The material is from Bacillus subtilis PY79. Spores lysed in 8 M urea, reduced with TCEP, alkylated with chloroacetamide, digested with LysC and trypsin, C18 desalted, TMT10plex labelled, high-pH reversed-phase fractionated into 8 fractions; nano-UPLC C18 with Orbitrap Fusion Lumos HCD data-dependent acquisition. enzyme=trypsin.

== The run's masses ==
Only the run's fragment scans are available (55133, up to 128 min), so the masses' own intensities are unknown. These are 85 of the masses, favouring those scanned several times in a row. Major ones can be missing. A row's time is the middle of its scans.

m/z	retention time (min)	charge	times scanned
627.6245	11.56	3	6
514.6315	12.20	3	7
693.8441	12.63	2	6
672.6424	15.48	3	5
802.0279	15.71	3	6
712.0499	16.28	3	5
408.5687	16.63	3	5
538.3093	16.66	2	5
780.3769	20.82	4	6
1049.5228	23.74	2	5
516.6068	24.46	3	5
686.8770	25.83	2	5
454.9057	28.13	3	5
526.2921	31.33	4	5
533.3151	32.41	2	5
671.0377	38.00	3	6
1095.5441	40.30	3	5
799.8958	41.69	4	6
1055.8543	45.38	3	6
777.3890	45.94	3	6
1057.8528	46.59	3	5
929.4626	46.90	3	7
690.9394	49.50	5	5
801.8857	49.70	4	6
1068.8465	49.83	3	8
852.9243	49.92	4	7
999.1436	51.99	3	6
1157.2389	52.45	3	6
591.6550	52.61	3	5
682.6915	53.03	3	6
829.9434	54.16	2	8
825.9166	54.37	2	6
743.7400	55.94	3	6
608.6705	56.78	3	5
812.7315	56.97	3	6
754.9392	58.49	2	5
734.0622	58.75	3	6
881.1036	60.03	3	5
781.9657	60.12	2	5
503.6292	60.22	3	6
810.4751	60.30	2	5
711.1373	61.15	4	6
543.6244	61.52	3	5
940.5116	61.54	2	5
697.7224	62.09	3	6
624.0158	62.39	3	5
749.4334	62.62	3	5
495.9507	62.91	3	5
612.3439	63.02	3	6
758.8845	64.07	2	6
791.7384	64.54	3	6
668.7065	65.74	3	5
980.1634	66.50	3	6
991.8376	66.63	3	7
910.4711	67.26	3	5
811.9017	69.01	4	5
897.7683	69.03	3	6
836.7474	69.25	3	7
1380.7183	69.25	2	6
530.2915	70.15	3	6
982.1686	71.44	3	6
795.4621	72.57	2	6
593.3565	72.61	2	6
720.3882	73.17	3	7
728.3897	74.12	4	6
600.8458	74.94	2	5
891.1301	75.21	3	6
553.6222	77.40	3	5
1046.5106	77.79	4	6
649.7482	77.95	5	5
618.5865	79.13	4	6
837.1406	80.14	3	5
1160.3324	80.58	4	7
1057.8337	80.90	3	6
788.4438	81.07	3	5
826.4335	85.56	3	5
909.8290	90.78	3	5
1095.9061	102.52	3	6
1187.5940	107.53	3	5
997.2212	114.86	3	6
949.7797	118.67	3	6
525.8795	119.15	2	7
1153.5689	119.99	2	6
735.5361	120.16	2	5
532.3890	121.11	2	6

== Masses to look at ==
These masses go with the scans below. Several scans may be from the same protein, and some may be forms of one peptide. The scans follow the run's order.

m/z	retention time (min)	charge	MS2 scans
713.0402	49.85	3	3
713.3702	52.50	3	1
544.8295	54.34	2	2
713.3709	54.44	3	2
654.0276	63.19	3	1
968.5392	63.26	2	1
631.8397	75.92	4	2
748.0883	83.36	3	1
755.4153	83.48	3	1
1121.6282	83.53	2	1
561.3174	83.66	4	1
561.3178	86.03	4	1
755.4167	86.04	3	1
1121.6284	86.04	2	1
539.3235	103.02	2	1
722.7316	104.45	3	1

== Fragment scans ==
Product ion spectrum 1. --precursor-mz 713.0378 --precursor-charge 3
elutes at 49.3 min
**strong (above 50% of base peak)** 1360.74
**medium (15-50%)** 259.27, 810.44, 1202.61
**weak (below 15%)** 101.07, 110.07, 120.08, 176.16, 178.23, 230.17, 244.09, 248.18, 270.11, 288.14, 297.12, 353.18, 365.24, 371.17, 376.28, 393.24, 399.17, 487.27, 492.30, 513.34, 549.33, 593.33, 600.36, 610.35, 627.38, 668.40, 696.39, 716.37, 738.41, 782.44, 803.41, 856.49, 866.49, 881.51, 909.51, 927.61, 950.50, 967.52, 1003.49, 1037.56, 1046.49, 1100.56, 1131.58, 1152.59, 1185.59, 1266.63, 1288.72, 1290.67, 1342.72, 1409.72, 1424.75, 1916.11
Candidates:
1. [TMT6plex]-YVGFNVQDETQNHK[TMT6plex], 0.99
Peak assignments:
376.28 → y1
513.34 → y2
627.38 → y3
856.49 → y5
1100.56 → y7
393.24 → b1
492.30 → b2
549.33 → b3
696.39 → b4
810.44 → b5
909.51 → b6
1037.56 → b7
1152.59 → b8
610.35 → y3-NH3
738.41 → y4-NH3
967.52 → y6-H2O
365.24 → a1
668.40 → a4
782.44 → a5
881.51 → a6
101.07 → imm Q
110.07 → imm H
120.08 → imm F
230.17 → whole tag

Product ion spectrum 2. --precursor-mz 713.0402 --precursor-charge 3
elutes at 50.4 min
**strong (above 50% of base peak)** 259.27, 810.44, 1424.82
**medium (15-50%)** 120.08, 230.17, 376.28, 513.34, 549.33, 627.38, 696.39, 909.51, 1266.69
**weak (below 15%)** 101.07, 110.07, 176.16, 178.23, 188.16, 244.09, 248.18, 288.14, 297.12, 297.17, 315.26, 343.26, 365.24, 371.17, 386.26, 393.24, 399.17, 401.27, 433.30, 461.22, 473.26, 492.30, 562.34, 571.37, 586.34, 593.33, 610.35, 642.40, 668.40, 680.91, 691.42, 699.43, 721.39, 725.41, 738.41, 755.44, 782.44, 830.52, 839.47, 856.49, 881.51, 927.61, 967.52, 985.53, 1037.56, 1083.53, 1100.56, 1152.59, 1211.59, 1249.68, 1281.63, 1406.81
The same precursor as scan 1. The peaks in common include scan 1's b6, b7, b8, y1, y2, y3, y5 and y7.
Candidates:
1. [TMT6plex]-YVGFNVQDETQNHK[TMT6plex], 0.99
Peak assignments:
376.28 → y1
513.34 → y2
627.38 → y3
755.44 → y4
856.49 → y5
985.53 → y6
1100.56 → y7
393.24 → b1
492.30 → b2
549.33 → b3
696.39 → b4
810.44 → b5
909.51 → b6
1037.56 → b7
1152.59 → b8
1281.63 → b9
610.35 → y3-NH3
738.41 → y4-NH3
967.52 → y6-H2O
1083.53 → y7-NH3
1211.59 → y8-NH3
365.24 → a1
668.40 → a4
782.44 → a5
881.51 → a6
244.09 → internal-QD
101.07 → imm Q
110.07 → imm H
120.08 → imm F
230.17 → whole tag
Likely co-fragmented peptide: [TMT6plex]-NELLYEGK[TMT6plex] (2+), giving y2 433.30, b2 473.26, y3 562.34, b3 586.34, b4 699.43, y4 725.41

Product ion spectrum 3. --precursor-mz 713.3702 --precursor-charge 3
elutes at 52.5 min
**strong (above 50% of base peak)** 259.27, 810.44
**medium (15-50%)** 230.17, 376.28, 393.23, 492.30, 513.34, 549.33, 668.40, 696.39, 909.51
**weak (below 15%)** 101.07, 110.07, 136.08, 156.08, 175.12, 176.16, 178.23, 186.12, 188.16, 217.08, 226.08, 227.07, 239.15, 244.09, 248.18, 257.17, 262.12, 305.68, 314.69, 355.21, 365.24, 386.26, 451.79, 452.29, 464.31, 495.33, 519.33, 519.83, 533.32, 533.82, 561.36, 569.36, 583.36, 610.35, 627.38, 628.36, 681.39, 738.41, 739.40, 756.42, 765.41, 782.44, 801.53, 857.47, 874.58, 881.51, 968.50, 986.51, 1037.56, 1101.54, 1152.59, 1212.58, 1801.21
Against scan 2, the neutral mass is about 0.99 Da heavier. Shared peaks include that scan's b3, b4, b5, b6, b7, b8, y1 and y2. Shifted by that mass: that scan's y3 to 628.36, y4 to 756.42, y5 to 857.47, y6 to 986.51, y7 to 1101.54.
Candidates:
1. [TMT6plex]-YVGFNVQDETQN[Deamidated]HK[TMT6plex], 0.99
Peak assignments:
376.28 → y1
513.34 → y2
257.17 → y2²⁺
628.36 → y3
314.69 → y3²⁺
756.42 → y4
857.47 → y5
986.51 → y6
1101.54 → y7
393.23 → b1
492.30 → b2
549.33 → b3
696.39 → b4
810.44 → b5
909.51 → b6
1037.56 → b7
1152.59 → b8
495.33 → y2-H2O
610.35 → y3-H2O
738.41 → y4-H2O
739.40 → y4-NH3
968.50 → y6-H2O
1212.58 → y8-NH3
365.24 → a1
464.31 → a2
668.40 → a4
782.44 → a5
881.51 → a6
244.09 → internal-QD
262.12 → internal-FN
101.07 → imm Q
110.07 → imm H
136.08 → imm Y
230.17 → whole tag

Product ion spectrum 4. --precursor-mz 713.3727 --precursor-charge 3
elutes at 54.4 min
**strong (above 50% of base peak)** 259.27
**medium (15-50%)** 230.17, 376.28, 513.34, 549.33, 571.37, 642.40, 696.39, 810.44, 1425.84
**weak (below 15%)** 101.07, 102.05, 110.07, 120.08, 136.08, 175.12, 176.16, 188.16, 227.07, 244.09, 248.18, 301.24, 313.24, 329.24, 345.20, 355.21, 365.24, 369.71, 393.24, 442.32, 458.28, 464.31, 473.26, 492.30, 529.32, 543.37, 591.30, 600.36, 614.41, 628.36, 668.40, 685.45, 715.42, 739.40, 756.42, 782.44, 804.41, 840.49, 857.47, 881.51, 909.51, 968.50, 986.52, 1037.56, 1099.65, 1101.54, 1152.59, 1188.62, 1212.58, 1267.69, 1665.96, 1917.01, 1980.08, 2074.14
The same precursor as scan 3, but 2 min later. Shared peaks include that scan's b8, y1, y2, y3, y4, y5, y6 and y7.
Candidates:
1. [TMT6plex]-YVGFNVQDETQN[Deamidated]HK[TMT6plex], 0.99
Peak assignments:
376.28 → y1
513.34 → y2
628.36 → y3
756.42 → y4
857.47 → y5
986.52 → y6
1101.54 → y7
393.24 → b1
492.30 → b2
549.33 → b3
696.39 → b4
810.44 → b5
909.51 → b6
1037.56 → b7
1152.59 → b8
739.40 → y4-NH3
968.50 → y6-H2O
1212.58 → y8-NH3
365.24 → a1
464.31 → a2
668.40 → a4
782.44 → a5
881.51 → a6
244.09 → internal-QD
101.07 → imm Q
102.05 → imm E
110.07 → imm H
120.08 → imm F
136.08 → imm Y
230.17 → whole tag

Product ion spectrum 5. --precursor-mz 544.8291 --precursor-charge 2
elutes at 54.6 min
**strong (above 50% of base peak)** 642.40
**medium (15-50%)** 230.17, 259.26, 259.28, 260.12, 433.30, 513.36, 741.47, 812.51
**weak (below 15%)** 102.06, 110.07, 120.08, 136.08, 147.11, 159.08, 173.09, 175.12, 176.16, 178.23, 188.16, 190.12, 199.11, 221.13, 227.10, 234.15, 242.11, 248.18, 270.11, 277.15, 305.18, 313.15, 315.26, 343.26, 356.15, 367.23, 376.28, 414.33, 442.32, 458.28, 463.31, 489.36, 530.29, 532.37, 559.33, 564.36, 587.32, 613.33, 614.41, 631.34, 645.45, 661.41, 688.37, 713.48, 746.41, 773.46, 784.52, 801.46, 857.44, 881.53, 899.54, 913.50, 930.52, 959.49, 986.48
Candidates:
1. [TMT6plex]-LSEELLR, 0.90
Peak assignments:
175.12 → y1
746.41 → y6
343.26 → b1
559.33 → b3
688.37 → b4
801.46 → b5
315.26 → a1
773.46 → a5
102.06 → imm E
230.17 → whole tag

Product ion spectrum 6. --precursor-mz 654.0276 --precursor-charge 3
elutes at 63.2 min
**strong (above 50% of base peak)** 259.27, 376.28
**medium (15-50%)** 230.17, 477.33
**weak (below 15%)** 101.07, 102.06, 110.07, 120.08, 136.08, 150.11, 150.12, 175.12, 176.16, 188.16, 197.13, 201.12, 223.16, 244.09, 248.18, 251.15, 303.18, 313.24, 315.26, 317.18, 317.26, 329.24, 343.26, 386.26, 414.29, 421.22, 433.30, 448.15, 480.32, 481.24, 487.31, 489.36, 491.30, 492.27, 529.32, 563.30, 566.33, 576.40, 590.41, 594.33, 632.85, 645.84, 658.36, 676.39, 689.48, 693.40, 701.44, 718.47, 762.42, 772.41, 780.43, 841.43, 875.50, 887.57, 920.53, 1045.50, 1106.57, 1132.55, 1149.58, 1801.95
Candidates:
1. HLTEIVSLM[Oxidation]SDQLTK[TMT6plex], 0.99
Peak assignments:
376.28 → y1
477.33 → y2
590.41 → y3
718.47 → y4
920.53 → y6
251.15 → b2
481.24 → b4
594.33 → b5
693.40 → b6
780.43 → b7
701.44 → y4-NH3
762.42 → b7-H2O
875.50 → b8-H2O
223.16 → a2
566.33 → a5
101.07 → imm Q
102.06 → imm E
110.07 → imm H
230.17 → whole tag

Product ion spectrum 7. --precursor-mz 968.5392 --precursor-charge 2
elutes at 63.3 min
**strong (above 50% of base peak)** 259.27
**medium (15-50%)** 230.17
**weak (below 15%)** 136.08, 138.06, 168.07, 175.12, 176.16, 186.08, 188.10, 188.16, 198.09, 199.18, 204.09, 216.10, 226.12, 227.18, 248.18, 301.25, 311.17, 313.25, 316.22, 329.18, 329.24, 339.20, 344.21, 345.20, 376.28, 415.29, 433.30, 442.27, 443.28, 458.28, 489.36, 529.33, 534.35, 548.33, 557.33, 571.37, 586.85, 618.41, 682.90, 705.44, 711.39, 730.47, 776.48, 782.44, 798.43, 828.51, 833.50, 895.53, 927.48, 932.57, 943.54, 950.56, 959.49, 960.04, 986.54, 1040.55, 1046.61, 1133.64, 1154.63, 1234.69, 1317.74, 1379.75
Candidates:
1. NTILIM[Oxidation]TSNVGASELK[TMT6plex], 0.99
Peak assignments:
376.28 → y1
489.36 → y2
618.41 → y3
705.44 → y4
776.48 → y5
833.50 → y6
932.57 → y7
1046.61 → y8
1133.64 → y9
1234.69 → y10
216.10 → b2
329.18 → b3
442.27 → b4
1317.74 → y11-CH4SO
198.09 → b2-H2O
311.17 → b3-H2O
188.10 → a2
230.17 → whole tag

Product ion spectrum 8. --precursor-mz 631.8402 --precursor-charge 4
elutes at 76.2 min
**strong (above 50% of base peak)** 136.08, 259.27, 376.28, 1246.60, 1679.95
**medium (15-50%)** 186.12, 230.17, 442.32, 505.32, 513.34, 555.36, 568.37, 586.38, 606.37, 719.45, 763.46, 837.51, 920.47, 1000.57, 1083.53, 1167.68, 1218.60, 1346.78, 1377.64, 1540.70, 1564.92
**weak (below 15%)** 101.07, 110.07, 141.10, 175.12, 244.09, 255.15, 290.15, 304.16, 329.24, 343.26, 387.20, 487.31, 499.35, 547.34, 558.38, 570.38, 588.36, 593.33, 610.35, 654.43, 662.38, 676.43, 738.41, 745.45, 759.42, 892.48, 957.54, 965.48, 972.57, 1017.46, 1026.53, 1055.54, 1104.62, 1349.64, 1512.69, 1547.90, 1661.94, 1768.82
Candidates:
1. [TMT6plex]-LVGSPPGYVGYDEGGQLTEK[TMT6plex], 0.99
Peak assignments:
376.28 → y1
505.32 → y2
606.37 → y3
719.45 → y4
343.26 → b1
442.32 → b2
499.35 → b3
586.38 → b4
837.51 → b7
1000.57 → b8
487.31 → y2-H2O
588.36 → y3-H2O
568.37 → b4-H2O
558.38 → a4
972.57 → a8
244.09 → internal-EGG
101.07 → imm Q
136.08 → imm Y
230.17 → whole tag

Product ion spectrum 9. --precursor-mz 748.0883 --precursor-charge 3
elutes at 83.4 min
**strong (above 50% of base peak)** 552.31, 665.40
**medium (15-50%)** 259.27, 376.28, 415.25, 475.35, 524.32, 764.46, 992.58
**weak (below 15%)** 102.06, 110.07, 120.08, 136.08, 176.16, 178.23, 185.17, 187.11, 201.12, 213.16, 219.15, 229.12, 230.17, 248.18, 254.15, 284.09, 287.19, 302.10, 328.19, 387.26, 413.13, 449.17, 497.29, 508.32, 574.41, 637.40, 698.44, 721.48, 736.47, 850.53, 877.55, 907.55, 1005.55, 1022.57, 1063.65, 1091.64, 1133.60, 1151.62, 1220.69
Candidates:
1. [TMT6plex]-GQHIVLDVEDGEFVVK[TMT6plex], 0.99
Peak assignments:
376.28 → y1
475.35 → y2
574.41 → y3
721.48 → y4
850.53 → y5
907.55 → y6
1022.57 → y7
1151.62 → y8
287.19 → b1
415.25 → b2
552.31 → b3
665.40 → b4
764.46 → b5
877.55 → b6
992.58 → b7
1091.64 → b8
1220.69 → b9
1005.55 → y7-NH3
1133.60 → y8-H2O
387.26 → a2
524.32 → a3
637.40 → a4
736.47 → a5
1063.65 → a8
185.17 → internal-IV-CO
201.12 → internal-LD-CO
213.16 → internal-IV
229.12 → internal-LD
284.09 → internal-EDG-H2O
302.10 → internal-EDG
328.19 → internal-VLD
449.17 → internal-DGEF
102.06 → imm E
110.07 → imm H
120.08 → imm F
230.17 → whole tag

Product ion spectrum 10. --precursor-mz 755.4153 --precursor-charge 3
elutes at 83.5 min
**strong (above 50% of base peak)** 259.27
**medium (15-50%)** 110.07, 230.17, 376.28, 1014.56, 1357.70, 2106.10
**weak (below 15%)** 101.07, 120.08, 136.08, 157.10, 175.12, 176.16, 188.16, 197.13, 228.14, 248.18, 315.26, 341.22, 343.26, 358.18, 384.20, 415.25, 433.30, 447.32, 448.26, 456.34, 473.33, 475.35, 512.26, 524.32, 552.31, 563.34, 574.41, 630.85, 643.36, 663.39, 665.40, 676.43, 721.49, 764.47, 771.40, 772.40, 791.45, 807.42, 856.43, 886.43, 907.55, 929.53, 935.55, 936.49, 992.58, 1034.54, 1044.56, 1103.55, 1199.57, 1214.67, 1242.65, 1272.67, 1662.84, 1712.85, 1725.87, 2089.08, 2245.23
Against scan 9, this peptide measures about 21.98 Da heavier. Recurring here: scan 9's b4, b5, b7, y1, y2, y3, y4 and y6.
Candidates:
1. [TMT6plex]-GQHIVLDVEDGEFVVK[TMT6plex], carrying a sodium ion in place of a proton (+21.982 Da) at an undetermined site, 0.90
Peak assignments:
376.28 → y1
475.35 → y2
574.41 → y3
721.49 → y4
907.55 → y6
1272.67 → y9
415.25 → b2
552.31 → b3
665.40 → b4
764.47 → b5
992.58 → b7
1357.70 → b10
524.32 → a3
101.07 → imm Q
110.07 → imm H
120.08 → imm F
230.17 → whole tag

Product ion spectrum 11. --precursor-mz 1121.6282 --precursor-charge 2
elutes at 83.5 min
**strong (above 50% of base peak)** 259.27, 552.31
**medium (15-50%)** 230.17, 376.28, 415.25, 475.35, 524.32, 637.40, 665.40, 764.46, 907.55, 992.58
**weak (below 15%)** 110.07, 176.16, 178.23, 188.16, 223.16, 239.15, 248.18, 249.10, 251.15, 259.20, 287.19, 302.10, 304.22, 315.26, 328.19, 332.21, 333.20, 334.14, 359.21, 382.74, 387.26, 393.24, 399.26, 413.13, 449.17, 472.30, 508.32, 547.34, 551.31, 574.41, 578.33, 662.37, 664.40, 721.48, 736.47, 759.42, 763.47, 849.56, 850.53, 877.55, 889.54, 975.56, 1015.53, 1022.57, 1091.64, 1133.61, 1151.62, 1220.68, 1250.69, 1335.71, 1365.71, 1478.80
The same neutral mass as scan 9, in a different charge state and at about the same time. The peaks in common include scan 9's y1, y2, y3, y4, y5, y6, y7 and y8.
Candidates:
1. [TMT6plex]-GQHIVLDVEDGEFVVK[TMT6plex], 0.99
Peak assignments:
376.28 → y1
475.35 → y2
574.41 → y3
721.48 → y4
850.53 → y5
907.55 → y6
1022.57 → y7
1151.62 → y8
1250.69 → y9
1365.71 → y10
1478.80 → y11
287.19 → b1
415.25 → b2
552.31 → b3
665.40 → b4
764.46 → b5
877.55 → b6
992.58 → b7
1091.64 → b8
1220.68 → b9
1335.71 → b10
889.54 → y6-H2O
1133.61 → y8-H2O
975.56 → b7-NH3
259.20 → a1
387.26 → a2
524.32 → a3
637.40 → a4
736.47 → a5
849.56 → a6
223.16 → internal-HI-CO
251.15 → internal-HI
302.10 → internal-EDG
328.19 → internal-VLD
334.14 → internal-GEF
449.17 → internal-DGEF
110.07 → imm H
230.17 → whole tag

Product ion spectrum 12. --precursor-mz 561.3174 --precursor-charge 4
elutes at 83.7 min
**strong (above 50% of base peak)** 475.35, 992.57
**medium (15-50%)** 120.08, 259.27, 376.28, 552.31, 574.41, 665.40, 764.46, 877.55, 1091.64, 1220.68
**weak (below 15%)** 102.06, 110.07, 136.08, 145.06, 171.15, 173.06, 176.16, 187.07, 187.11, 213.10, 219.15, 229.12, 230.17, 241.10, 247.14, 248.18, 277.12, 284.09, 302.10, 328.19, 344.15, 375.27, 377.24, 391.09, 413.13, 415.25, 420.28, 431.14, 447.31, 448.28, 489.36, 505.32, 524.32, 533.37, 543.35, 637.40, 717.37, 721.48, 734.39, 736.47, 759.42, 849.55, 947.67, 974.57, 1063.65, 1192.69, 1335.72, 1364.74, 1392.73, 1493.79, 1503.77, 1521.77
Same neutral mass as scan 11, in a different charge state and at about the same time. The peaks in common include scan 11's b7, b8, b9, b10, y1, y2, y3 and y4.
Candidates:
1. [TMT6plex]-GQHIVLDVEDGEFVVK[TMT6plex], 0.99
Peak assignments:
376.28 → y1
475.35 → y2
574.41 → y3
721.48 → y4
415.25 → b2
552.31 → b3
665.40 → b4
764.46 → b5
877.55 → b6
992.57 → b7
1091.64 → b8
1220.68 → b9
1335.72 → b10
1392.73 → b11
1521.77 → b12
974.57 → b7-H2O
1503.77 → b12-H2O
524.32 → a3
637.40 → a4
736.47 → a5
849.55 → a6
1063.65 → a8
1192.69 → a9
1364.74 → a11
1493.79 → a12
145.06 → internal-DG-CO
173.06 → internal-DG
187.07 → internal-GE
219.15 → internal-FV-CO
229.12 → internal-LD
247.14 → internal-FV
277.12 → internal-EF
284.09 → internal-EDG-H2O
302.10 → internal-EDG
328.19 → internal-VLD
344.15 → internal-DVE
431.14 → internal-EDGE
102.06 → imm E
110.07 → imm H
120.08 → imm F
230.17 → whole tag

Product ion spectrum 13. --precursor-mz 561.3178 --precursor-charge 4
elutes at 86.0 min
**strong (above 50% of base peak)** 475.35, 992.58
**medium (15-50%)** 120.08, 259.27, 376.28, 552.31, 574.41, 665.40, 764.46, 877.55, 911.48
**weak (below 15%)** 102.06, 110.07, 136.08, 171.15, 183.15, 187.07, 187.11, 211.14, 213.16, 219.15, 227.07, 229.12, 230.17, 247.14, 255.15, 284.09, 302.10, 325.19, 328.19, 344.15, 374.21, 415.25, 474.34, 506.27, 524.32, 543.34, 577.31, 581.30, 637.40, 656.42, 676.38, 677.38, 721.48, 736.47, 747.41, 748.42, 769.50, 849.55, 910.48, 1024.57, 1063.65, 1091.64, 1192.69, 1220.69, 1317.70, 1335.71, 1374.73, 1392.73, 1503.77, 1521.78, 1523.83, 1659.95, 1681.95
The same neutral mass as scan 11, at another charge, but 3 min later. Shared peaks include that scan's b7, b8, b9, b10, y1, y2, y3 and y4.
Candidates:
1. [TMT6plex]-GQHIVLDVEDGEFVVK[TMT6plex], 0.99
Peak assignments:
376.28 → y1
475.35 → y2
574.41 → y3
721.48 → y4
415.25 → b2
552.31 → b3
665.40 → b4
764.46 → b5
877.55 → b6
992.58 → b7
1091.64 → b8
1220.69 → b9
1335.71 → b10
1392.73 → b11
1521.78 → b12
1317.70 → b10-H2O
1374.73 → b11-H2O
1503.77 → b12-H2O
524.32 → a3
637.40 → a4
736.47 → a5
849.55 → a6
1063.65 → a8
1192.69 → a9
187.07 → internal-GE
213.16 → internal-IV
219.15 → internal-FV-CO
229.12 → internal-LD
247.14 → internal-FV
284.09 → internal-EDG-H2O
302.10 → internal-EDG
328.19 → internal-VLD
344.15 → internal-DVE
102.06 → imm E
110.07 → imm H
120.08 → imm F
230.17 → whole tag

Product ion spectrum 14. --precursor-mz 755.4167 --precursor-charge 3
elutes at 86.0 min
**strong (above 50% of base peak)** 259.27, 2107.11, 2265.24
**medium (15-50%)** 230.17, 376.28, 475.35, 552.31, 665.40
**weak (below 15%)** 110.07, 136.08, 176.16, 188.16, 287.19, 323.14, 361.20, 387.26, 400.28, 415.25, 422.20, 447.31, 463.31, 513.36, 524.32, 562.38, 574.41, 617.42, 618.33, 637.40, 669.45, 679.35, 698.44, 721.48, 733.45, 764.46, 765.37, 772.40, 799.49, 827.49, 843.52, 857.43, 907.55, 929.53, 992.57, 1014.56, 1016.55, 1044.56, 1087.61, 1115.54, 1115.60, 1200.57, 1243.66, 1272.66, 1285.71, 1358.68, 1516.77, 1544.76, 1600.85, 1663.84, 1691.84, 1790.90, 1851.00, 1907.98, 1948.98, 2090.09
The same precursor as scan 10, but 3 min later. A modification may sit on another residue here, which would move the fragments between the two sites. The peaks in common include scan 10's b5, b7, y1, y2, y3, y4, y6 and y9.
Candidates:
1. [TMT6plex]-GQHIVLDVEDGEFVVK[TMT6plex] + a sodium ion in place of a proton (+21.982 Da) (site open), 0.90
Peak assignments:
376.28 → y1
475.35 → y2
574.41 → y3
721.48 → y4
907.55 → y6
1044.56 → y7
1272.66 → y9
287.19 → b1
415.25 → b2
552.31 → b3
665.40 → b4
764.46 → b5
992.57 → b7
679.35 → b10²⁺
387.26 → a2
524.32 → a3
637.40 → a4
110.07 → imm H
230.17 → whole tag

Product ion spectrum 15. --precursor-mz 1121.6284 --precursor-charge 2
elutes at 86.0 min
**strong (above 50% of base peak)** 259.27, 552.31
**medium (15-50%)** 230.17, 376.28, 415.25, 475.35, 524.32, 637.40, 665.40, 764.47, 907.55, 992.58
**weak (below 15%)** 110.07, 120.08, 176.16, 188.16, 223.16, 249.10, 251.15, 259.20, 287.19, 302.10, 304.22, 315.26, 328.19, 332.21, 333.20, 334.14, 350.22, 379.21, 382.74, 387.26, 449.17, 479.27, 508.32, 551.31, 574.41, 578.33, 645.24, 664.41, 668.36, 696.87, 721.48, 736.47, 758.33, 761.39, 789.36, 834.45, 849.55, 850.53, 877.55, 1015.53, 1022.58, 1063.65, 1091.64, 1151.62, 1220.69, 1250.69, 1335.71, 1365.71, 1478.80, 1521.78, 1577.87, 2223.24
Same neutral mass as scan 13, at another charge and at about the same time. The peaks in common include that scan's b8, b9, b10, b12, y1, y2, y3 and y4.
Candidates:
1. [TMT6plex]-GQHIVLDVEDGEFVVK[TMT6plex], 0.99
Peak assignments:
376.28 → y1
475.35 → y2
574.41 → y3
721.48 → y4
850.53 → y5
907.55 → y6
1022.58 → y7
1151.62 → y8
1250.69 → y9
1365.71 → y10
1478.80 → y11
1577.87 → y12
287.19 → b1
415.25 → b2
552.31 → b3
665.40 → b4
764.47 → b5
877.55 → b6
992.58 → b7
1091.64 → b8
1220.69 → b9
1335.71 → b10
668.36 → b10²⁺
696.87 → b11²⁺
1521.78 → b12
761.39 → b12²⁺
259.20 → a1
387.26 → a2
524.32 → a3
637.40 → a4
736.47 → a5
849.55 → a6
1063.65 → a8
223.16 → internal-HI-CO
251.15 → internal-HI
302.10 → internal-EDG
328.19 → internal-VLD
334.14 → internal-GEF
350.22 → internal-HIV
379.21 → internal-QHI
449.17 → internal-DGEF
110.07 → imm H
120.08 → imm F
230.17 → whole tag

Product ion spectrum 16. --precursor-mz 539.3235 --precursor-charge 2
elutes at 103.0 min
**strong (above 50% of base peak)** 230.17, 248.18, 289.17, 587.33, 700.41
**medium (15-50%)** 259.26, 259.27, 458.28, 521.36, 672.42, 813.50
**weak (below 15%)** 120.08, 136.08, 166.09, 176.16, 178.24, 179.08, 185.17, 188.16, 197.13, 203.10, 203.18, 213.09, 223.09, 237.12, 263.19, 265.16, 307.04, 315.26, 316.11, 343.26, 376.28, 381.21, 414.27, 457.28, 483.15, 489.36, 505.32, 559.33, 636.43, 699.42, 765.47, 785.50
Candidates:
1. [TMT6plex]-IDEIIVF, 0.98
Peak assignments:
166.09 → y1
265.16 → y2
343.26 → b1
458.28 → b2
587.33 → b3
700.41 → b4
813.50 → b5
315.26 → a1
559.33 → a3
672.42 → a4
785.50 → a5
120.08 → imm F
230.17 → whole tag

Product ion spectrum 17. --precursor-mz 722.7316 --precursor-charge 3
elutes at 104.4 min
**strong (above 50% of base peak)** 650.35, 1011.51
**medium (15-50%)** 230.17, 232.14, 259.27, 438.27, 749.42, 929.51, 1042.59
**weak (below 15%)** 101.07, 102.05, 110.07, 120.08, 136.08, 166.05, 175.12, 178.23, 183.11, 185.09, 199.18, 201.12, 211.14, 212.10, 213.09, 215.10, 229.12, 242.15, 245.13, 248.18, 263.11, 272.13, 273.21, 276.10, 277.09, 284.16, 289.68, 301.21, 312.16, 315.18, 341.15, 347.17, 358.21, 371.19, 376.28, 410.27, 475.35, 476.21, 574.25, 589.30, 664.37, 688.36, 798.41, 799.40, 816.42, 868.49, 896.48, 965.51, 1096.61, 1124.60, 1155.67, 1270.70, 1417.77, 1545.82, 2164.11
Candidates:
1. [TMT6plex]-AHPDVFN[Deamidated]ILLQVLEDGR, 0.99
Peak assignments:
175.12 → y1
232.14 → y2
347.17 → y3
476.21 → y4
589.30 → y5
688.36 → y6
816.42 → y7
929.51 → y8
1042.59 → y9
1155.67 → y10
1270.70 → y11
1417.77 → y12
301.21 → b1
438.27 → b2
650.35 → b4
749.42 → b5
896.48 → b6
1011.51 → b7
1124.60 → b8
798.41 → y7-H2O
799.40 → y7-NH3
273.21 → a1
410.27 → a2
868.49 → a6
1096.61 → a8
185.09 → internal-PD-CO
201.12 → internal-N[Deamidated]I-CO
213.09 → internal-PD
215.10 → internal-DV
229.12 → internal-N[Deamidated]I
242.15 → internal-LQ
312.16 → internal-PDV
574.25 → internal-PDVFN[Deamidated]
101.07 → imm Q
102.05 → imm E
110.07 → imm H
120.08 → imm F
230.17 → whole tag

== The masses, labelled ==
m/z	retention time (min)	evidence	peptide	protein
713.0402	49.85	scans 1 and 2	[TMT6plex]-YVGFNVQDETQNHK[TMT6plex]	clpC
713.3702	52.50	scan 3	[TMT6plex]-YVGFNVQDETQN[Deamidated]HK[TMT6plex]	clpC
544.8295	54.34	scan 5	[TMT6plex]-LSEELLR	clpC
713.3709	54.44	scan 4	[TMT6plex]-YVGFNVQDETQN[Deamidated]HK[TMT6plex]	clpC
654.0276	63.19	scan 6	HLTEIVSLM[Oxidation]SDQLTK[TMT6plex]	clpC
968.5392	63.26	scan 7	NTILIM[Oxidation]TSNVGASELK[TMT6plex]	clpC
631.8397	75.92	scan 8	[TMT6plex]-LVGSPPGYVGYDEGGQLTEK[TMT6plex]	clpC
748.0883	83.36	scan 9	[TMT6plex]-GQHIVLDVEDGEFVVK[TMT6plex]	clpC
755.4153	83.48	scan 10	[TMT6plex]-GQHIVLDVEDGEFVVK[TMT6plex] plus a sodium ion in place of a proton (+21.982 Da), site not determined	clpC
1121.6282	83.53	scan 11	[TMT6plex]-GQHIVLDVEDGEFVVK[TMT6plex]	clpC
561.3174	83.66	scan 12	[TMT6plex]-GQHIVLDVEDGEFVVK[TMT6plex]	clpC
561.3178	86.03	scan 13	[TMT6plex]-GQHIVLDVEDGEFVVK[TMT6plex]	clpC
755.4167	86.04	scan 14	[TMT6plex]-GQHIVLDVEDGEFVVK[TMT6plex] with a sodium ion in place of a proton (+21.982 Da) (unlocalised)	clpC
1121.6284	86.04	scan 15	[TMT6plex]-GQHIVLDVEDGEFVVK[TMT6plex]	clpC
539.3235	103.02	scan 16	[TMT6plex]-IDEIIVF	clpC
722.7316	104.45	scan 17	[TMT6plex]-AHPDVFN[Deamidated]ILLQVLEDGR	clpC

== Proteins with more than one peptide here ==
- Scans 1, 2, 3, 4, 5, 6, 7, 8, 9, 10, 11, 12, 13, 14, 15, 16 and 17: 8 peptides of Negative regulator of genetic competence ClpC/MecB (clpC, P37571). These scans cover residues 586-605, 622-638, 651-666, 670-683, 705-711, 718-732, 777-783 and 789-804 of its 810 residues.